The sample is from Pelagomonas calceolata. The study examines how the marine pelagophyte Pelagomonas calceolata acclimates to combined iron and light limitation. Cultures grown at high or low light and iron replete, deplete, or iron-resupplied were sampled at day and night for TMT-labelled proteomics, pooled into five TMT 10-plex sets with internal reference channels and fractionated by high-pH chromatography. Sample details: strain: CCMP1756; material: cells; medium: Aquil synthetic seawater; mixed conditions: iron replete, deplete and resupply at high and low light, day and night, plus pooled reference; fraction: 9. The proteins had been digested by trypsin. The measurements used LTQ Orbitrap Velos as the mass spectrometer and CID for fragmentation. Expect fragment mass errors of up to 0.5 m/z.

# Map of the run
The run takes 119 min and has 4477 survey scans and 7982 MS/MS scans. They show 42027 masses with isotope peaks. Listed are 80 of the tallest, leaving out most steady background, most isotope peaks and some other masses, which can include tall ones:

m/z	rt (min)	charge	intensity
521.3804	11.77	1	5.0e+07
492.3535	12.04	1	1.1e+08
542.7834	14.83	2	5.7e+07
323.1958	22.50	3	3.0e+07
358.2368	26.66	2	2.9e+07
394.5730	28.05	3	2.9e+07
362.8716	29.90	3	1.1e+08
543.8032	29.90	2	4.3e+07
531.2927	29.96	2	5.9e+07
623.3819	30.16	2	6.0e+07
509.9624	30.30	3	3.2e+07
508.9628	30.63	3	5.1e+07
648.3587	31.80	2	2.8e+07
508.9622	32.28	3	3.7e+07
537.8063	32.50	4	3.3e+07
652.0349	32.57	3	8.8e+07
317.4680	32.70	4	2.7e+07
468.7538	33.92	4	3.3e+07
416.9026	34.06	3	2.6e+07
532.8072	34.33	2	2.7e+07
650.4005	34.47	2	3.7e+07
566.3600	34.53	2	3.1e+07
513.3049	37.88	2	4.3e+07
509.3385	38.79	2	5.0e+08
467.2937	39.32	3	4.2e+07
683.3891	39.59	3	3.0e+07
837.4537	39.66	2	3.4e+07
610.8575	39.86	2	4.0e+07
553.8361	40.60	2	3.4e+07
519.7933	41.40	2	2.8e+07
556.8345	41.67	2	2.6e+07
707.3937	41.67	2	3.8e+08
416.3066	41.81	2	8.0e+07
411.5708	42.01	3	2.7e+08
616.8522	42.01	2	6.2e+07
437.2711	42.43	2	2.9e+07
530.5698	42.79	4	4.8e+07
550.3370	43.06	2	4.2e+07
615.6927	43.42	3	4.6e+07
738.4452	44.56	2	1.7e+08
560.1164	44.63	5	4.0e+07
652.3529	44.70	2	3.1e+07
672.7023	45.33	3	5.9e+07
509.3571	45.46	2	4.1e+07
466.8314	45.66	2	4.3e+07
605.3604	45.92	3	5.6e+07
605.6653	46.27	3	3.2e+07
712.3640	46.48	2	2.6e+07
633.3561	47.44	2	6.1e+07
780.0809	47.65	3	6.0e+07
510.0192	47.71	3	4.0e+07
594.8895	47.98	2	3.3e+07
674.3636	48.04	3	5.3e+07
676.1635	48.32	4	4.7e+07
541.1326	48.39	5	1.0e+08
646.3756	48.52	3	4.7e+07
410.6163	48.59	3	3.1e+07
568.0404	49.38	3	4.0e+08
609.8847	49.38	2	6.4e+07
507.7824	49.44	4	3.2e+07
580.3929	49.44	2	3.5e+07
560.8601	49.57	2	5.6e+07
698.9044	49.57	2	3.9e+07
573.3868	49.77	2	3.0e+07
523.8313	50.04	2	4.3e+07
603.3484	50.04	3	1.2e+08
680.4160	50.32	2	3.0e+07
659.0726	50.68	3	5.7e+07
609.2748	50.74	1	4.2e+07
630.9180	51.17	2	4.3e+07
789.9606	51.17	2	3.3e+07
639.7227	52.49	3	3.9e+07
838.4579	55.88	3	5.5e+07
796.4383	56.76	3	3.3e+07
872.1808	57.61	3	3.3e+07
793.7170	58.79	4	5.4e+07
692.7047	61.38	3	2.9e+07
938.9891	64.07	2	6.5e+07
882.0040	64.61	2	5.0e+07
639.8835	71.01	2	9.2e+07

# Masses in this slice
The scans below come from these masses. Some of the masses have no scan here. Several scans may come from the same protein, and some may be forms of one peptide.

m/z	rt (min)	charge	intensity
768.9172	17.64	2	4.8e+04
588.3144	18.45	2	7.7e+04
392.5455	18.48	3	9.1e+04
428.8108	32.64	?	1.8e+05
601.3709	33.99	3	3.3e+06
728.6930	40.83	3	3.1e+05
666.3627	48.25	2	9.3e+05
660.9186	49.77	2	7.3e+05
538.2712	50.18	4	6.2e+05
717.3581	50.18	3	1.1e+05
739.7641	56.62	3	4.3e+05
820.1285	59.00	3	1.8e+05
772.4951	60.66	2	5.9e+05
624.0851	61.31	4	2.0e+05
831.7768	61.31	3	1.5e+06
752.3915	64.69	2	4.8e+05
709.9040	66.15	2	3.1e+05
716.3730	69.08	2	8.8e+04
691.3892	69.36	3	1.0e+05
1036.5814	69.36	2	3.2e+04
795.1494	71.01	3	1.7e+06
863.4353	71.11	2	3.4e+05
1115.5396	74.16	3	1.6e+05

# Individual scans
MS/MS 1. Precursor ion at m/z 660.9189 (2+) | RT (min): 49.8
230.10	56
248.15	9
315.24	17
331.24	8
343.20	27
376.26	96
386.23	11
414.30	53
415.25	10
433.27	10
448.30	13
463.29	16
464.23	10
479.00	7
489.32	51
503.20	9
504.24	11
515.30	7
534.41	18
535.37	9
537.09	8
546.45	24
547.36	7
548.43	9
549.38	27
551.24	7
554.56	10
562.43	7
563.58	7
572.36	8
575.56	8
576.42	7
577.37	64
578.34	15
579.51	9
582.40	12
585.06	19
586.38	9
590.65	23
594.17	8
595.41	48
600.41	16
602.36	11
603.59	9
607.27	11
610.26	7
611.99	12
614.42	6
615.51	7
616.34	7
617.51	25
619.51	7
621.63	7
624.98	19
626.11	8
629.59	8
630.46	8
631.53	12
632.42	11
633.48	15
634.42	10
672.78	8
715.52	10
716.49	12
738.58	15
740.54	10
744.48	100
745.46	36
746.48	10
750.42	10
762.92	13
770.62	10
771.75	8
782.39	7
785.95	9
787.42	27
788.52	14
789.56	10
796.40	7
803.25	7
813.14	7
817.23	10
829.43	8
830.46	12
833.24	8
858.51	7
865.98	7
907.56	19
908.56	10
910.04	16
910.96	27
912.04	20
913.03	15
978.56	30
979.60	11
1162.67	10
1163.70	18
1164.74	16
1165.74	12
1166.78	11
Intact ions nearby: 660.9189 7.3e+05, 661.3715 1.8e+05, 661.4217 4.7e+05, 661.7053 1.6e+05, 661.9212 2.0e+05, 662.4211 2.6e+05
Labelled peaks:
- y1, 376.26
- y2, 463.29
- y3, 534.41
- y5, 744.48
- y6, 907.56
- y7, 978.56
- b1, 343.20
- b2, 414.30
- b3, 577.37
- b5, 787.42
- b6, 858.51
- a1, 315.24
- a2, 386.23
- a3, 549.38
- b2 13C, 415.25
- y3 13C, 535.37
- b3 13C, 578.34
- y5 13C, 745.46
- b5 13C, 788.52
- y6 13C, 908.56
- y7 13C, 979.60
Candidate sequences:
1. (tmt)-IAYPLASK(tmt) 0.98
From: Dynein light chain (PECAL_1P31670, A0A8J2SFI7)

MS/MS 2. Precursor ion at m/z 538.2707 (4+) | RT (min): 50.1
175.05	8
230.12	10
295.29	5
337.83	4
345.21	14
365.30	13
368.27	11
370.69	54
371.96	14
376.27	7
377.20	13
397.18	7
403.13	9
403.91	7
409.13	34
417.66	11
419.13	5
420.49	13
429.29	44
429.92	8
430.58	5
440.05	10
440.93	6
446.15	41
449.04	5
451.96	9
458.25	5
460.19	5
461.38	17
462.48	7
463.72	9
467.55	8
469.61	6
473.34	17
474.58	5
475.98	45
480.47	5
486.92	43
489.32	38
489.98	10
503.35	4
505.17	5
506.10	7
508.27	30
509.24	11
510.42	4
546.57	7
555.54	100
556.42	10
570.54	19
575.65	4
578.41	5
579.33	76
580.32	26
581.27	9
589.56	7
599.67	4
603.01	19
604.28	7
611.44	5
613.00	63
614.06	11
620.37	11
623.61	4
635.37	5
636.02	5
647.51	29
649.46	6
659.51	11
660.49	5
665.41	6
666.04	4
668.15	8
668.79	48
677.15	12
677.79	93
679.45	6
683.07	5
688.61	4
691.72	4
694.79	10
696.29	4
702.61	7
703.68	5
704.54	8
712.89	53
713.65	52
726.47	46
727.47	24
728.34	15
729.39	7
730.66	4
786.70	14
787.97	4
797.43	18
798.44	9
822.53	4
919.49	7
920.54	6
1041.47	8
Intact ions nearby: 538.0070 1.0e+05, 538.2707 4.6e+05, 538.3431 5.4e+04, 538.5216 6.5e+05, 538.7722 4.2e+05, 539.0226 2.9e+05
Labelled peaks:
- y1, 175.05
- y3, 345.21
- y4, 460.19
- y7++, 429.29
- y8++, 486.92
- y9++, 555.54
- y9+++, 370.69
- y10++, 613.00
- y10+++, 409.13
- y11++, 677.79
- y12++, 712.89
- y12+++, 475.98
- y13++, 786.70
- b1, 377.20
- b2, 508.27
- b3, 579.33
- b4, 726.47
- b5, 797.43
- b7, 1041.47
- b9++, 647.51
- b15+++, 659.51
- b2 13C, 509.24
- b3 13C, 580.32
- b4 13C, 727.47
- b5 13C, 798.44
Candidate sequences:
1. (tmt)-FMAFAEDHDQIRDVAR 0.99
From: Short-chain specific acyl-CoA dehydrogenase, mitochondrial (PECAL_5P27550, A0A8J2SVL1)

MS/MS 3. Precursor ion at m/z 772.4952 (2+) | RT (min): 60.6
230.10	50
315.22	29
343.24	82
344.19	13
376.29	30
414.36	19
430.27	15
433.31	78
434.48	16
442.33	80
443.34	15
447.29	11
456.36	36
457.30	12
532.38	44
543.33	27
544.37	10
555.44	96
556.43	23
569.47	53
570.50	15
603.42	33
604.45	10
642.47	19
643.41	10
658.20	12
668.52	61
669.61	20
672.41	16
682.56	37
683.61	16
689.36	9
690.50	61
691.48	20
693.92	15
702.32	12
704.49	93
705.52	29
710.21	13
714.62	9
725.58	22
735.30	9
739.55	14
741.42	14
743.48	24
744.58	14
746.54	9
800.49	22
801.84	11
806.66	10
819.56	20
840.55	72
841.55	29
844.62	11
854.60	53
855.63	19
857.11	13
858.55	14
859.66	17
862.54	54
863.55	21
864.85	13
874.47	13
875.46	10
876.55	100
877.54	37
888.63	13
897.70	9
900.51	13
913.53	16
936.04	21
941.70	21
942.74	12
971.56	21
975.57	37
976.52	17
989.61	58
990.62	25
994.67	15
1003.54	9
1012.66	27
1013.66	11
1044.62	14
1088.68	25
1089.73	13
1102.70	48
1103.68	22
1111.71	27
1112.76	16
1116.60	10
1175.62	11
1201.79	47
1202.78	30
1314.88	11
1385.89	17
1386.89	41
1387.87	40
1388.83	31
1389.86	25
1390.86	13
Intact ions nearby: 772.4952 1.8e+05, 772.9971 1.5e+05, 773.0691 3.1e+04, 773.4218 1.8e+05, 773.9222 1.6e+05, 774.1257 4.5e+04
Labelled peaks:
- y1, 376.29
- y2, 433.31
- y3, 532.38
- y4, 603.42
- y5, 704.49
- y6, 819.56
- y7, 876.55
- y8, 989.61
- y9, 1102.70
- y10, 1201.79
- b1, 343.24
- b2, 442.33
- b3, 555.44
- b4, 668.52
- b5, 725.58
- b6, 840.55
- b7, 941.70
- b8, 1012.66
- b9, 1111.71
- y7-H2O, 858.55
- y8-H2O, 971.56
- b8-H2O, 994.67
- a1, 315.22
- a2, 414.36
- y2 13C, 434.48
- b2 13C, 443.34
- b3 13C, 556.43
- y4 13C, 604.45
- b4 13C, 669.61
- y5 13C, 705.52
- b6 13C, 841.55
- y7 13C, 877.54
- b7 13C, 942.74
- y8 13C, 990.62
- b8 13C, 1013.66
- y9 13C, 1103.68
- b9 13C, 1112.76
- y10 13C, 1202.78
Candidate sequences:
1. (tmt)-LVLLGDTAVGK(tmt) 0.80
2. (tmt)-IILLGDSAVGK(tmt) 0.20
From: Ras-related protein Rab-5C (PCAL00307_LOCUS3754, A0A7S3ZMV0), if the peptide is right

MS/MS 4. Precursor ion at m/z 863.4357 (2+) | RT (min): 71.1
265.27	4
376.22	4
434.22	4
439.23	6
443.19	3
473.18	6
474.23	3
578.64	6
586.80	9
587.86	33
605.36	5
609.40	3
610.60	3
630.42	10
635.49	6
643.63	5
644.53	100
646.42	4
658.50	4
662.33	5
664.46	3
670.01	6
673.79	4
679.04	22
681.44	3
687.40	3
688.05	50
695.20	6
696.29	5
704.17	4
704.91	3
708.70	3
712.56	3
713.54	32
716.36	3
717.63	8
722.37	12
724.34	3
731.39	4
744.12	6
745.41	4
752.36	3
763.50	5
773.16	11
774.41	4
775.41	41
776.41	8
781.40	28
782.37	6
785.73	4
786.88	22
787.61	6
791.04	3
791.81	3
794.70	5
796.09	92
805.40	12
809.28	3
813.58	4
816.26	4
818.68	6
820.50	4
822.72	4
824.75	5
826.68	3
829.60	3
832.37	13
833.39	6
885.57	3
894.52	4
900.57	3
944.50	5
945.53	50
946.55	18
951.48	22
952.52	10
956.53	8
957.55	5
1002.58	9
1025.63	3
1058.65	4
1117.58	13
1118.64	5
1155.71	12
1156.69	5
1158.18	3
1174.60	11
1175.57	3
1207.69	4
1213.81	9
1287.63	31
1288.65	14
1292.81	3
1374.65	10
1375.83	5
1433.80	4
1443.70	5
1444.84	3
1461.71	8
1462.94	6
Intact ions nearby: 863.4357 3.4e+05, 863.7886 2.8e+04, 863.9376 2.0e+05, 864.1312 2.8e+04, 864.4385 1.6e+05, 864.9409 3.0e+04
Labelled peaks:
- y2, 265.27
- y4, 439.23
- y6, 609.40
- y7, 724.34
- y8, 781.40
- y9, 894.52
- y10, 951.48
- b2, 434.22
- b5, 605.36
- b6, 662.33
- b7, 775.41
- b8, 832.37
- b9, 945.53
- b10, 1002.58
- b11, 1117.58
- b12, 1174.60
- b13, 1287.63
- b14, 1374.65
- b15, 1461.71
- b3-H2O, 473.18
- b15-H2O, 1443.70
- b7 13C, 776.41
- y8 13C, 782.37
- b8 13C, 833.39
- b9 13C, 946.55
- y10 13C, 952.52
- b11 13C, 1118.64
- b12 13C, 1175.57
- b13 13C, 1288.65
- b14 13C, 1375.83
- b15-H2O 13C, 1444.84
Candidate sequences:
1. (tmt)-GM(ox)GGGGLGLGDGLSSFV 0.99
From: ATP-dependent Clp protease proteolytic subunit (PECAL_6P04380, A0A8J2SWQ7)

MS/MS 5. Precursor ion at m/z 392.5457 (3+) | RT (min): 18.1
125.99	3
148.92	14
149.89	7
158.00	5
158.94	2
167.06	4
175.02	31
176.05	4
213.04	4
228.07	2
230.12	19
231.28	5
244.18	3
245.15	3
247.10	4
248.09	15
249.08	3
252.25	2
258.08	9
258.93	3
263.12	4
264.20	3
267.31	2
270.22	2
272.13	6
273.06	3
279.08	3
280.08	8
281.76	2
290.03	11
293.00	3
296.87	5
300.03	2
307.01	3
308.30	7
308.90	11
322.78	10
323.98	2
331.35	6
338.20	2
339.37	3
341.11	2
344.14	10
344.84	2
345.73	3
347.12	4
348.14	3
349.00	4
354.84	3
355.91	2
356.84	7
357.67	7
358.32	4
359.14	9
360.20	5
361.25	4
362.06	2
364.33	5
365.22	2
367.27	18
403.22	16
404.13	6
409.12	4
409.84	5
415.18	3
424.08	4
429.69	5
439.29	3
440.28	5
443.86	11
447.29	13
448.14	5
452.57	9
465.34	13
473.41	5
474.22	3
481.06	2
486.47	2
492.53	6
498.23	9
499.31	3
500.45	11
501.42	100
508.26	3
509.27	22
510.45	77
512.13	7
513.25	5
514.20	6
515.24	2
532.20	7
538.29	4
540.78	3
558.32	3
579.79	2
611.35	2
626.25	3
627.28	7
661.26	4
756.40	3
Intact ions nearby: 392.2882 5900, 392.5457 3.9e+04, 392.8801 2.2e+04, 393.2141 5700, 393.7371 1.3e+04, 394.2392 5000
Labelled peaks:
- y1, 175.02
- y2, 290.03
- y3, 403.22
- y4, 532.20
- y5, 661.26
- b1, 359.14
- b5++, 443.86
- b6++, 501.42
- b2-NH3, 498.23
- b3++ or y5-NH3++, 322.78
- y3 13C, 404.13
- b2-NH3 13C, 499.31
Candidate sequences:
1. (tmt)-EREELDR 0.99
From: SAP domain-containing protein (PCAL00307_LOCUS21328, A0A7S4A723)

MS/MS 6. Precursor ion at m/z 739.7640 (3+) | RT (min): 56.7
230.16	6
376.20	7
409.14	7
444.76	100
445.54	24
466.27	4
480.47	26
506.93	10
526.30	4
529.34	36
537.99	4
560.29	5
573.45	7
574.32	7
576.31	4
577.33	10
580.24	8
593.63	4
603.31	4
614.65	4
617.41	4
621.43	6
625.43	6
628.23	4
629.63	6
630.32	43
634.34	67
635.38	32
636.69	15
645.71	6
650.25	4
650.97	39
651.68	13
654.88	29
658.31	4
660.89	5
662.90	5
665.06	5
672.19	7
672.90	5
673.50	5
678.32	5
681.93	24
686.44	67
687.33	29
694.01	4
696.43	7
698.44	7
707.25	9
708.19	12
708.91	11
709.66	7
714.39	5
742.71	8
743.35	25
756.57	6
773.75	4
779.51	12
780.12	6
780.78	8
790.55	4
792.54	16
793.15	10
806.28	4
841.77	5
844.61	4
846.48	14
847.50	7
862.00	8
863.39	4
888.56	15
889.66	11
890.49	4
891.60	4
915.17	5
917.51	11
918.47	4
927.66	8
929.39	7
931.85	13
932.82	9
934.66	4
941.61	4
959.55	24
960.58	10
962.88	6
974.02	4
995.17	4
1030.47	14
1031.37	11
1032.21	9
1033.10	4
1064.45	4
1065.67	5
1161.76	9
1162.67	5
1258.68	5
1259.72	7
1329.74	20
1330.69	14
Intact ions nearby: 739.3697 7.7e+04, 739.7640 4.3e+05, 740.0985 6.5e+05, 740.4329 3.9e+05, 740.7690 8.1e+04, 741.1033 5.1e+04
Labelled peaks:
- y3, 409.14
- y6, 634.34
- y8, 846.48
- y9, 917.51
- y11, 1161.76
- y12, 1258.68
- y13, 1329.74
- b4, 888.56
- b4++, 444.76
- b5, 959.55
- b5++, 480.47
- b7++, 577.33
- b8++, 650.97
- b10++, 743.35
- b11++, 792.54
- b5-H2O, 941.61
- y12++ or y16+++, 630.32
- b9++ or b2, 686.44
- y6 13C, 635.38
- y8 13C, 847.50
- b4 13C, 889.66
- y9 13C, 918.47
- b5 13C, 960.58
- y11 13C, 1162.67
- y13 13C, 1330.69
Candidate sequences:
1. (tmt)-VK(tmt)SDAPPFALVPGASFR 0.99
From: FHA domain-containing protein (PCAL00307_LOCUS4727, A0A7S3ZNZ0)

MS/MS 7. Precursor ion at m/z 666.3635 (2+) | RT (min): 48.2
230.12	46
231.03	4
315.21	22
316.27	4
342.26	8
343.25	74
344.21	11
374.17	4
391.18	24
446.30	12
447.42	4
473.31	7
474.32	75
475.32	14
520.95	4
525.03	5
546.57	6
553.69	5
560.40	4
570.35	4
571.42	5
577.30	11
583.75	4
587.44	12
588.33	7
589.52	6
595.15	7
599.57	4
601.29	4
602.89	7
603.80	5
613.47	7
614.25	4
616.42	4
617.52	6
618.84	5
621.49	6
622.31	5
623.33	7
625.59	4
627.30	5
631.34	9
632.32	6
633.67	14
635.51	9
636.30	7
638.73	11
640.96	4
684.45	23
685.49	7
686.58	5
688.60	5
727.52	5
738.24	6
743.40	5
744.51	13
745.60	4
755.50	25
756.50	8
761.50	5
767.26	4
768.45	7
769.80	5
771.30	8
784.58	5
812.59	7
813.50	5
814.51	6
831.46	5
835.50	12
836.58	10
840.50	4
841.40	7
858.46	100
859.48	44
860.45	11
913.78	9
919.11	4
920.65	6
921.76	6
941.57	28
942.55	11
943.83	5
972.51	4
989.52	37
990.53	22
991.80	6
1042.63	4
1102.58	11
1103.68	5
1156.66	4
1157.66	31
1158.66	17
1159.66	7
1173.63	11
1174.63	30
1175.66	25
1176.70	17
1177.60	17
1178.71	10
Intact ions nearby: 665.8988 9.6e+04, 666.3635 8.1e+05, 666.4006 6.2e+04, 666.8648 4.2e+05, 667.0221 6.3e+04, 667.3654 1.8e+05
Labelled peaks:
- y3, 391.18
- y5, 577.30
- y7, 761.50
- y8, 858.46
- y9, 989.52
- b1, 343.25
- b2, 474.32
- b3, 571.42
- b4, 684.45
- b5, 755.50
- b6, 812.59
- b7, 941.57
- b8, 1042.63
- b9, 1157.66
- y3-NH3, 374.17
- y6-NH3, 631.34
- y7-H2O, 743.40
- y8-H2O, 840.50
- y8-NH3, 841.40
- y9-NH3, 972.51
- a1, 315.21
- a2, 446.30
- a5, 727.52
- b2 13C, 475.32
- b4 13C, 685.49
- b5 13C, 756.50
- y8 13C, 859.48
- b7 13C, 942.55
- y9 13C, 990.53
- b9 13C, 1158.66
Candidate sequences:
1. (tmt)-LMPIAGETDR 0.99
From: Short-chain specific acyl-CoA dehydrogenase, mitochondrial (PECAL_5P27550, A0A8J2SVL1)

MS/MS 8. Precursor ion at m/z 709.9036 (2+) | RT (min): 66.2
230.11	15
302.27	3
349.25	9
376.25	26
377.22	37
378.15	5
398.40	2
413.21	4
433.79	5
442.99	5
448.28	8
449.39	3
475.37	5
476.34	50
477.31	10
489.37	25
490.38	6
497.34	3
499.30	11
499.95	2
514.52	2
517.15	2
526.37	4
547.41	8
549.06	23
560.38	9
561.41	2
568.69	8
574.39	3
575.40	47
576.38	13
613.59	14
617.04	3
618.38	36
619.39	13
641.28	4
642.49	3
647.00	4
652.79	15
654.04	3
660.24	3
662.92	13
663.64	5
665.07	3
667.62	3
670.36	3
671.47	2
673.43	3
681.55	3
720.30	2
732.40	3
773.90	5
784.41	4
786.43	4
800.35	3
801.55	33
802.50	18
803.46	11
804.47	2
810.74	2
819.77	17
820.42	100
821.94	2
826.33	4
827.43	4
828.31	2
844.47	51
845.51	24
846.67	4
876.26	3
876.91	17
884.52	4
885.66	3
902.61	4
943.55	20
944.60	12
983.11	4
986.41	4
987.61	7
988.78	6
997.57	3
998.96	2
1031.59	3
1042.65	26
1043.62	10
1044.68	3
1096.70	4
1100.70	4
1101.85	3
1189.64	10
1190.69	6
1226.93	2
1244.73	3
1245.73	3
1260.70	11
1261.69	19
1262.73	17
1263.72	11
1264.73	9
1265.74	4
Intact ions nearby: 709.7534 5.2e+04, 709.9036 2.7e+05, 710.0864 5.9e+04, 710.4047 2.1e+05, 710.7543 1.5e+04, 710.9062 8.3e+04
Labelled peaks:
- y5, 618.38
- y7, 844.47
- y8, 943.55
- y9, 1042.65
- b1, 377.22
- b2, 476.34
- b3, 575.40
- b5, 801.55
- b6, 987.61
- b7, 1100.70
- b9, 1244.73
- y3-NH3, 302.27
- a1, 349.25
- a2, 448.28
- a3, 547.41
- b1 13C, 378.15
- b2 13C, 477.31
- b3 13C, 576.38
- y5 13C, 619.39
- b5 13C, 802.50
- y7 13C, 845.51
- y8 13C, 944.60
- b6 13C, 988.78
- y9 13C, 1043.62
- b7 13C, 1101.85
Candidate sequences:
1. (tmt)-FVVPEWISGR 0.99
From: FHA domain-containing protein (PCAL00307_LOCUS4727, A0A7S3ZNZ0)

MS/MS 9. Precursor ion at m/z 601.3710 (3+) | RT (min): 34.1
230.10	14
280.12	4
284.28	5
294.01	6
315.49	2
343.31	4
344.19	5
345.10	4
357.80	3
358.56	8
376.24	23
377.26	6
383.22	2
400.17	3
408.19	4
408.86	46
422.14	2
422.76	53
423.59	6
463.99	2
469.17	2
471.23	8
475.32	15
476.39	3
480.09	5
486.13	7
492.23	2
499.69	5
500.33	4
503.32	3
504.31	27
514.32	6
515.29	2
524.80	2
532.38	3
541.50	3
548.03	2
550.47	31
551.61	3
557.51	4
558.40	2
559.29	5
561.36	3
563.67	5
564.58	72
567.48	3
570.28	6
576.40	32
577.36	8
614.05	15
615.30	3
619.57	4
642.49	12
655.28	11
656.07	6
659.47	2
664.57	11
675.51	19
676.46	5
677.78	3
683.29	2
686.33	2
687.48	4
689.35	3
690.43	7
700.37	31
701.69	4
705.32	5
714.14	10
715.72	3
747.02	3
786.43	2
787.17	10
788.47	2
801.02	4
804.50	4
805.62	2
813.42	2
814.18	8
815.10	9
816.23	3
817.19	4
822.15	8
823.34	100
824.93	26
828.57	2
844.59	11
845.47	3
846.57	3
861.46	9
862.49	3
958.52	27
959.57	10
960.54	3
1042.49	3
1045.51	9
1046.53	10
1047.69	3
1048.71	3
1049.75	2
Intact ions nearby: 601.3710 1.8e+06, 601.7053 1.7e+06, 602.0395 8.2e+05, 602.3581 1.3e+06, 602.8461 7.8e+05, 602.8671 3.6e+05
Labelled peaks:
- y1, 376.24
- y2, 475.32
- y3, 576.40
- y4, 675.51
- y5, 804.50
- y6, 861.46
- y7, 958.52
- b2++, 358.56
- b3, 844.59
- b3++, 422.76
- b6++, 564.58
- b7++, 614.05
- b8++, 664.57
- b9++, 714.14
- b8-H2O++, 655.28
- a2, 687.48
- y1 13C, 377.26
- y2 13C, 476.39
- y3 13C, 577.36
- y4 13C, 676.46
- y5 13C, 805.62
- b3 13C, 845.47
- y6 13C, 862.49
- y7 13C, 959.57
Candidate sequences:
1. (tmt)-K(tmt)QEPGEVTVK(tmt) 0.99
From: Uncharacterized protein (PECAL_1P01470, A0A8J2SAK9)

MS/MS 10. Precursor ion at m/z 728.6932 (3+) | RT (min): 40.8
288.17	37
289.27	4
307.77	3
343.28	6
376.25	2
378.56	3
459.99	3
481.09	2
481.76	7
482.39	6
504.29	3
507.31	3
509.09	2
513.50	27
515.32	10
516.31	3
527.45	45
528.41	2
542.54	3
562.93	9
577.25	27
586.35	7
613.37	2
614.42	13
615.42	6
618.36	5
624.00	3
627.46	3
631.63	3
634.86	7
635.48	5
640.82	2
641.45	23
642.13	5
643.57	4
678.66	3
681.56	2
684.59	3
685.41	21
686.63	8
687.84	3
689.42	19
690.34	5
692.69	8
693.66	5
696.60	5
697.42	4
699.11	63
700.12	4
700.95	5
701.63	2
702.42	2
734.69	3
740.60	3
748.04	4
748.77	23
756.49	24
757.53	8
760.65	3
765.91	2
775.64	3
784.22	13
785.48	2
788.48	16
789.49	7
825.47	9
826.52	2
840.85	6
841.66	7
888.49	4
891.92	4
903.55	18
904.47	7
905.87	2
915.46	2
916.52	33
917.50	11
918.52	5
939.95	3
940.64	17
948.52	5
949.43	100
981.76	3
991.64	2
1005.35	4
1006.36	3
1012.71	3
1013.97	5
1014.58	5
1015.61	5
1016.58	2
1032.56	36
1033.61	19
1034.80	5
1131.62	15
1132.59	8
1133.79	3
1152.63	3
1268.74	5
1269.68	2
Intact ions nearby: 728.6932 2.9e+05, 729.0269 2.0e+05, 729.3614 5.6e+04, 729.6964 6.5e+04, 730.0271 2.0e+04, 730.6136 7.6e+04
Labelled peaks:
- y2, 288.17
- y4, 504.29
- y5, 618.36
- y6, 689.42
- y7, 788.48
- y8, 903.55
- y9, 1032.56
- y10, 1131.62
- y11, 1268.74
- y11++, 634.86
- b4, 515.32
- b5, 614.42
- b6, 685.41
- b7, 756.49
- b8, 916.52
- b9++, 527.45
- b10, 1152.63
- b10++, 577.25
- b11++, 641.45
- b12++, 699.11
- b13++, 748.77
- b14++, 784.22
- y18++ or b17++, 949.43
- b4 13C, 516.31
- b5 13C, 615.42
- y6 13C, 690.34
- b7 13C, 757.53
- y7 13C, 789.49
- y8 13C, 904.47
- b8 13C, 917.50
- y9 13C, 1033.61
- y10 13C, 1132.59
- y11 13C, 1269.68
Candidate sequences:
1. (tmt)-GGGNVAAC(cam)HVEDVANTDIR 0.99
From: EGF-like domain-containing protein (PECAL_6P09450, A0A8J2T2U4)

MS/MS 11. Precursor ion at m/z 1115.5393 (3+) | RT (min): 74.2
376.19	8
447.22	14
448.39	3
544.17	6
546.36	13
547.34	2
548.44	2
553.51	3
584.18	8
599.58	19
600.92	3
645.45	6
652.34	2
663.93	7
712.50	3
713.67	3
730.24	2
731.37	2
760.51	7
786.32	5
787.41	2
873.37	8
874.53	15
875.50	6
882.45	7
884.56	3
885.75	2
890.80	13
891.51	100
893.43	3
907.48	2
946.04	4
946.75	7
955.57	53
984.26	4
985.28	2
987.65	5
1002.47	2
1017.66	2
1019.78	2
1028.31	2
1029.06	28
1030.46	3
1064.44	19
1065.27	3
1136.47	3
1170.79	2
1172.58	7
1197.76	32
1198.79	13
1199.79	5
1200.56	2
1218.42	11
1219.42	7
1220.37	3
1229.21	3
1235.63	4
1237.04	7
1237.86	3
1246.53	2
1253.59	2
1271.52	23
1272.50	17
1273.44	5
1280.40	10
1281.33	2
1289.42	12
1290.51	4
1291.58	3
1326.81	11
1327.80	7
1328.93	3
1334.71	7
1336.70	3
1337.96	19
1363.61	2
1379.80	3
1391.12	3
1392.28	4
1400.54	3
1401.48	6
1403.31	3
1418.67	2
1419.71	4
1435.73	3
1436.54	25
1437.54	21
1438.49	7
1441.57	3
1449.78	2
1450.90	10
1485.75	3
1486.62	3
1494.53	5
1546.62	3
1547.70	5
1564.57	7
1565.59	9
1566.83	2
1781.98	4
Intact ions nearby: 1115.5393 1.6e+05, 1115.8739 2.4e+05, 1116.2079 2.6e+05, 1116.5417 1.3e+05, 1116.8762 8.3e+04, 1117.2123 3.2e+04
Labelled peaks:
- y1, 376.19
- y2, 447.22
- y3, 546.36
- y4, 645.45
- y5, 760.51
- y6, 874.53
- y7, 987.65
- y9, 1197.76
- y9++, 599.58
- y10, 1326.81
- y10++, 663.93
- y14++, 890.80
- y16++, 1029.06
- y17++, 1064.44
- y21++, 1280.40
- b4, 544.17
- b6, 786.32
- b7, 873.37
- b8, 1002.47
- b10, 1218.42
- b11, 1289.42
- b12, 1436.54
- b13, 1564.57
- b25++, 1449.78
- b13-H2O, 1546.62
- y2 13C, 448.39
- y3 13C, 547.34
- b6 13C, 787.41
- y6 13C, 875.50
- y9 13C, 1198.79
- b10 13C, 1219.42
- b11 13C, 1290.51
- y10 13C, 1327.80
- b12 13C, 1437.54
Candidate sequences:
1. (ac)-GEEWQNSEDTAFQPEEVEPLLNDVVAK(tmt) 0.99
From: Dynein light chain (PECAL_1P31670, A0A8J2SFI7)

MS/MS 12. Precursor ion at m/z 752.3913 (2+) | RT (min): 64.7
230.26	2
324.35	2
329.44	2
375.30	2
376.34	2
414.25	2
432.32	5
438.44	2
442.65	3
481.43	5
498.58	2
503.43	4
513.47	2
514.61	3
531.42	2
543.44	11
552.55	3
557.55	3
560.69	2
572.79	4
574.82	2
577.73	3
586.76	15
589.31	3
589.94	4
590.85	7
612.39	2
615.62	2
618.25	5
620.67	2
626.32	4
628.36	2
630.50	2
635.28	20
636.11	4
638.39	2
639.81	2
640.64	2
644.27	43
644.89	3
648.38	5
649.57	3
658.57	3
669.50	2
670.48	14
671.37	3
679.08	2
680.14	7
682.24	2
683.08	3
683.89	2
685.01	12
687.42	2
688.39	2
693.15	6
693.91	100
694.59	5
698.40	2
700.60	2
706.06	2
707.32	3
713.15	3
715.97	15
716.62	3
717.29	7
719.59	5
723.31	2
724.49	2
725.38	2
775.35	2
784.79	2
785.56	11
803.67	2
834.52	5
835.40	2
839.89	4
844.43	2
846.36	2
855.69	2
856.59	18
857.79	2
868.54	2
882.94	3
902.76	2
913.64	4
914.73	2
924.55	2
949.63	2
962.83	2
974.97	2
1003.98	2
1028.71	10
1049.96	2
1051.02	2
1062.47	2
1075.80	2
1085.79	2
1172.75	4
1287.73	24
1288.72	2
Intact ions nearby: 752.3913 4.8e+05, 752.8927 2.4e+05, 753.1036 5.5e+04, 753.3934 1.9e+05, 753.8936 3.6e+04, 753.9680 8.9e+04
Labelled peaks:
- y7, 648.38
- y9, 834.52
- y11, 1062.47
- b3, 557.55
- b4, 670.48
- b5, 785.56
- b6, 856.59
- b7, 913.64
- b8, 1028.71
- b9, 1085.79
- b10, 1172.75
- b11, 1287.73
- y7 13C, 649.57
- b4 13C, 671.37
- y9 13C, 835.40
- b7 13C, 914.73
- b11 13C, 1288.72
Candidate sequences:
1. (tmt)-VLDIDAGDGSDVV 0.99
From: Large ribosomal subunit protein bL21m (PCAL00307_LOCUS22142, A0A7S4A813)

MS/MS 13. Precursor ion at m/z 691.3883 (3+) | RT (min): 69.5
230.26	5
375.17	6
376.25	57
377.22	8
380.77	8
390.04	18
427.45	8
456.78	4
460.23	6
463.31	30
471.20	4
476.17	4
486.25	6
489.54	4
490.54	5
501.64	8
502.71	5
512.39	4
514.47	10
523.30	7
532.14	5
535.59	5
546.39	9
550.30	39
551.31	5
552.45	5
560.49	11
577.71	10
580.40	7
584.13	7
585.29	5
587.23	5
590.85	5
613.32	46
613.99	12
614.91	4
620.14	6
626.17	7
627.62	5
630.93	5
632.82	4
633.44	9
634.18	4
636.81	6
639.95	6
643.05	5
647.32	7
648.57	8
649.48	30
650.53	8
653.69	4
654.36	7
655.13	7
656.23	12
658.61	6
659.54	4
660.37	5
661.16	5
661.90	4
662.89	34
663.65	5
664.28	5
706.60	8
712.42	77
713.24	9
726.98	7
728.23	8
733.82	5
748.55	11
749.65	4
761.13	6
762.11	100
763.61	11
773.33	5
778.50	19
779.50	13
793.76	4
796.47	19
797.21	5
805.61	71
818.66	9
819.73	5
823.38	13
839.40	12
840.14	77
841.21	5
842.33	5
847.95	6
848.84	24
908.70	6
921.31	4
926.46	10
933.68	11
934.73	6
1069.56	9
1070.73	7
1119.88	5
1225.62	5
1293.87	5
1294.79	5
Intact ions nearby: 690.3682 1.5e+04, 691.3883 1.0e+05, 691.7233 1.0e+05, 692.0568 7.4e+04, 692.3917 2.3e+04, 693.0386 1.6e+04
Labelled peaks:
- y1, 376.25
- y2, 463.31
- y3, 550.30
- y4, 649.48
- y5, 748.55
- b5, 839.40
- b6, 926.46
- b8++, 577.71
- b9, 1225.62
- b9++, 613.32
- b10++, 662.89
- b11++, 712.42
- b12++, 762.11
- b13++, 805.61
- b13-H2O++, 796.47
- b14-H2O++, 840.14
- b14++ or y14++, 848.84
- y3 13C, 551.31
- y4 13C, 650.53
- y5 13C, 749.65
Candidate sequences:
1. (tmt)-FAYDLSPMAVVVSSK(tmt) 0.99
From: Thioredoxin domain-containing protein (PCAL00307_LOCUS7451, A0A7S3ZRX9)

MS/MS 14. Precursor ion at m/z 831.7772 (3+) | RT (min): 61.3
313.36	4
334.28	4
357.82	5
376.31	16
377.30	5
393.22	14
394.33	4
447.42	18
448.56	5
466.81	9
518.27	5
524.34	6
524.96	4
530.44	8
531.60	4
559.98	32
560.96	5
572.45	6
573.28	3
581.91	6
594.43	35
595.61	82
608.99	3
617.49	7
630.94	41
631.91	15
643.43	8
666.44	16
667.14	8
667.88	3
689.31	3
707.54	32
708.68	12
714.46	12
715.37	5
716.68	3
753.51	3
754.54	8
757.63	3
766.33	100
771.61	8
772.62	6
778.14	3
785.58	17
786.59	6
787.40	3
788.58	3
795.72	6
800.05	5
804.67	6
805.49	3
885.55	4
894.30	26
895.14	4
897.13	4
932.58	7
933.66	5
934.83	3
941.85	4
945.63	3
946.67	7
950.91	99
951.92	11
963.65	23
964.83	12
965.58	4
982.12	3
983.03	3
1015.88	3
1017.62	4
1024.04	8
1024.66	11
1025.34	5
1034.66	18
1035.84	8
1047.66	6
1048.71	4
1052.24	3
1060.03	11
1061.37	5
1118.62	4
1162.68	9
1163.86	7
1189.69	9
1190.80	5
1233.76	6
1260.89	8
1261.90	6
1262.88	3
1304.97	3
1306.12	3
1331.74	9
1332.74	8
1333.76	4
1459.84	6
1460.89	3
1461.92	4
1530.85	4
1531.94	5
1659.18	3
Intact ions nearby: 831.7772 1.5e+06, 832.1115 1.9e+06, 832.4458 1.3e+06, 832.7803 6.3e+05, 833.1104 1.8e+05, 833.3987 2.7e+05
Labelled peaks:
- y1, 376.31
- y2, 447.42
- y3, 594.43
- y4, 707.54
- y6, 963.65
- y7, 1034.66
- y8, 1162.68
- y8++, 581.91
- y9, 1233.76
- b4, 572.45
- b5, 643.43
- b6, 714.46
- b7, 785.58
- b7++, 393.22
- b8, 932.58
- b8++, 466.81
- b9, 1047.66
- b10, 1118.62
- b10++, 559.98
- b11, 1189.69
- b11++, 595.61
- b12++, 630.94
- b13, 1331.74
- b13++, 666.44
- b14, 1459.84
- b15, 1530.85
- b15++, 766.33
- b17++, 894.30
- b18++, 950.91
- b19++, 1024.04
- y6-H2O, 945.63
- y1 13C, 377.30
- y2 13C, 448.56
- b4 13C, 573.28
- y4 13C, 708.68
- b6 13C, 715.37
- b7 13C, 786.59
- b8 13C, 933.66
- y6 13C, 964.83
- y7 13C, 1035.84
- b9 13C, 1048.71
- y8 13C, 1163.86
- b11 13C, 1190.80
- b13 13C, 1332.74
- b14 13C, 1460.89
Candidate sequences:
1. (tmt)-AAAEAAAFDAAAAQAQQLM(ox)AK(tmt) 0.99
From: 50S ribosomal protein L9, chloroplastic (PCAL00307_LOCUS18175, A0A7S4A3X4)

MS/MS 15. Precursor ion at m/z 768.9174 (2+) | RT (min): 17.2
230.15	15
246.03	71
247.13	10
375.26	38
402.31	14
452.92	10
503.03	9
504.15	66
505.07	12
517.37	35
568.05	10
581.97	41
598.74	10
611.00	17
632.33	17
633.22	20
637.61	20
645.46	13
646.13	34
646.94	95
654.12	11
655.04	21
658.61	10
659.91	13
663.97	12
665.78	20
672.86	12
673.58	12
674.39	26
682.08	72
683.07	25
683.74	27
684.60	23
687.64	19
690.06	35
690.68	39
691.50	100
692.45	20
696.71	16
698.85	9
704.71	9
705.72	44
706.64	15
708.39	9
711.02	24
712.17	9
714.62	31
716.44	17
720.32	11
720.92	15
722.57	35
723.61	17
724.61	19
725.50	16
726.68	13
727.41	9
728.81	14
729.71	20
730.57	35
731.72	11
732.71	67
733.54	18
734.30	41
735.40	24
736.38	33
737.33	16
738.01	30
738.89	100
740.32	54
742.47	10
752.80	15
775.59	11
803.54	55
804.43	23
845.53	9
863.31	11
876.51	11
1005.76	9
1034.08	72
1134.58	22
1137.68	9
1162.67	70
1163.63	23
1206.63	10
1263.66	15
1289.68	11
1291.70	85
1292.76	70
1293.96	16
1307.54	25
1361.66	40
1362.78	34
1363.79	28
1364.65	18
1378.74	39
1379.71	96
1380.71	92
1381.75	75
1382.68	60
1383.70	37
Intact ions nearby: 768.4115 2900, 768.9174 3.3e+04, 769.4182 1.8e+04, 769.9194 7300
Labelled peaks:
- y2, 246.03
- y3, 375.26
- y4, 504.15
- y5, 633.22
- y6, 734.30
- y7, 863.31
- y8++, 611.00
- b2, 674.39
- b3, 803.54
- b5++, 517.37
- b6, 1162.67
- b6++, 581.97
- b7, 1291.70
- b8++, 682.08
- a3, 775.59
- a7, 1263.66
- y4 13C, 505.07
- y6 13C, 735.40
- b3 13C, 804.43
- b6 13C, 1163.63
- b7 13C, 1292.76
Candidate sequences:
1. (tmt)-SK(tmt)ETEEEAR 0.99
From: SAP domain-containing protein (PCAL00307_LOCUS21328, A0A7S4A723)

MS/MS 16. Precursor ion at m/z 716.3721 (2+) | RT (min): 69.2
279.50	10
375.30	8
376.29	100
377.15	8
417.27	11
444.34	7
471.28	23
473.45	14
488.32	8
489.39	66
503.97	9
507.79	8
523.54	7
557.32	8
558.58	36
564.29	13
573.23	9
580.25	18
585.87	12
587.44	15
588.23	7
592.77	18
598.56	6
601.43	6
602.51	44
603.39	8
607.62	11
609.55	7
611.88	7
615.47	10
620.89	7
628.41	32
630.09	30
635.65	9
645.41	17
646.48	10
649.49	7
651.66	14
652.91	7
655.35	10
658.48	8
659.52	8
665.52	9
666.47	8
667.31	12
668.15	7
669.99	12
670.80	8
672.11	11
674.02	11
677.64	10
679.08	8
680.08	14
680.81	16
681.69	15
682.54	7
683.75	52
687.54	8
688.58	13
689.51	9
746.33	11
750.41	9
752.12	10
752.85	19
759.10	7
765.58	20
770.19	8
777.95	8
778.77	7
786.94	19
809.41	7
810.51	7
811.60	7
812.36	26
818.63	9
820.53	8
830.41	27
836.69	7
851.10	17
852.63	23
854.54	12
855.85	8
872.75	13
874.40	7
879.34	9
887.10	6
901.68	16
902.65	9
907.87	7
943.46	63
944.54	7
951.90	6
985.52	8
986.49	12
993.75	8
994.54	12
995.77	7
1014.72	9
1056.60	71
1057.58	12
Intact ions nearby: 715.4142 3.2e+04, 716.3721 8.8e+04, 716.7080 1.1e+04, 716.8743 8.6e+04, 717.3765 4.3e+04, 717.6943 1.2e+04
Labelled peaks:
- y1, 376.29
- y2, 489.39
- y3, 602.51
- y4, 765.58
- y5, 852.63
- y8++, 630.09
- b3, 417.27
- b4, 580.25
- b5, 667.31
- b6, 830.41
- b7, 943.46
- b8, 1056.60
- b6-H2O, 812.36
- y1 13C, 377.15
- y3 13C, 603.39
- b7 13C, 944.54
- b8 13C, 1057.58
Candidate sequences:
1. (ac)-MQDYSYLLK(tmt) 0.99
From: Uncharacterized protein (PECAL_4P10420, A0A8J2ST04)

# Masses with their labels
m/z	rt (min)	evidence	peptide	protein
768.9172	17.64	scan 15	(tmt)-SK(tmt)ETEEEAR	SAP domain-containing protein (A0A7S4A723)
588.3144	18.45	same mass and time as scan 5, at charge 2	(tmt)-EREELDR	SAP domain-containing protein (A0A7S4A723)
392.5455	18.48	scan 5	(tmt)-EREELDR	SAP domain-containing protein (A0A7S4A723)
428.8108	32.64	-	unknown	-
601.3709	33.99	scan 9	(tmt)-K(tmt)QEPGEVTVK(tmt)	Uncharacterized protein (A0A8J2SAK9)
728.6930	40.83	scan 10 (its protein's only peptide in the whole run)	(tmt)-GGGNVAAC(cam)HVEDVANTDIR	EGF-like domain-containing protein (A0A8J2T2U4) (rests on one peptide)
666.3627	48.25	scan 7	(tmt)-LMPIAGETDR	Short-chain specific acyl-CoA dehydrogenase, mitochondrial (A0A8J2SVL1)
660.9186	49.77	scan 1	(tmt)-IAYPLASK(tmt)	Dynein light chain (A0A8J2SFI7)
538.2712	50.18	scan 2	(tmt)-FMAFAEDHDQIRDVAR	Short-chain specific acyl-CoA dehydrogenase, mitochondrial (A0A8J2SVL1)
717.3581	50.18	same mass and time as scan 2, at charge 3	(tmt)-FMAFAEDHDQIRDVAR	Short-chain specific acyl-CoA dehydrogenase, mitochondrial (A0A8J2SVL1)
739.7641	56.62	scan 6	(tmt)-VK(tmt)SDAPPFALVPGASFR	FHA domain-containing protein (A0A7S3ZNZ0)
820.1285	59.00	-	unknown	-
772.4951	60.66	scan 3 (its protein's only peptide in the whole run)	(tmt)-LVLLGDTAVGK(tmt) (uncertain)	Ras-related protein Rab-5C (A0A7S3ZMV0), if the peptide is right (rests on one peptide)
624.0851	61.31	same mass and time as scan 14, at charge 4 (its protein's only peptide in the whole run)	(tmt)-AAAEAAAFDAAAAQAQQLM(ox)AK(tmt)	50S ribosomal protein L9, chloroplastic (A0A7S4A3X4) (rests on one peptide)
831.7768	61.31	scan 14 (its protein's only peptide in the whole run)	(tmt)-AAAEAAAFDAAAAQAQQLM(ox)AK(tmt)	50S ribosomal protein L9, chloroplastic (A0A7S4A3X4) (rests on one peptide)
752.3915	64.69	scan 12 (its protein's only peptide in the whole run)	(tmt)-VLDIDAGDGSDVV	Large ribosomal subunit protein bL21m (A0A7S4A813) (rests on one peptide)
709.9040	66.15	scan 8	(tmt)-FVVPEWISGR	FHA domain-containing protein (A0A7S3ZNZ0)
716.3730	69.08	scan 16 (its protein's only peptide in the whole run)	(ac)-MQDYSYLLK(tmt)	Uncharacterized protein (A0A8J2ST04) (rests on one peptide)
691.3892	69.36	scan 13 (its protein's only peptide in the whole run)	(tmt)-FAYDLSPMAVVVSSK(tmt)	Thioredoxin domain-containing protein (A0A7S3ZRX9) (rests on one peptide)
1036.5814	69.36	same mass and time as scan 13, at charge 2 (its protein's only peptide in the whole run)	(tmt)-FAYDLSPMAVVVSSK(tmt)	Thioredoxin domain-containing protein (A0A7S3ZRX9) (rests on one peptide)
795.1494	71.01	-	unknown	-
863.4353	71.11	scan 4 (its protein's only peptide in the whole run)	(tmt)-GM(ox)GGGGLGLGDGLSSFV	ATP-dependent Clp protease proteolytic subunit (A0A8J2SWQ7) (rests on one peptide)
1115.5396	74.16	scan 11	(ac)-GEEWQNSEDTAFQPEEVEPLLNDVVAK(tmt)	Dynein light chain (A0A8J2SFI7)

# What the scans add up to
- Scans 1 and 11: 2 peptides of Dynein light chain (PECAL_1P31670, A0A8J2SFI7). These scans cover residues 2-28 and 96-103 of its 122 residues.
- Scans 2 and 7: 2 peptides of Short-chain specific acyl-CoA dehydrogenase, mitochondrial (PECAL_5P27550, A0A8J2SVL1). These scans cover residues 19-34 and 41-50 of its 422 residues.
- Scans 5 and 15: 2 peptides of SAP domain-containing protein (PCAL00307_LOCUS21328, A0A7S4A723). These scans cover residues 118-124 and 165-173 of its 258 residues.
- Scans 6 and 8: 2 peptides of FHA domain-containing protein (PCAL00307_LOCUS4727, A0A7S3ZNZ0). These scans cover residues 181-190 and 276-292 of its 421 residues.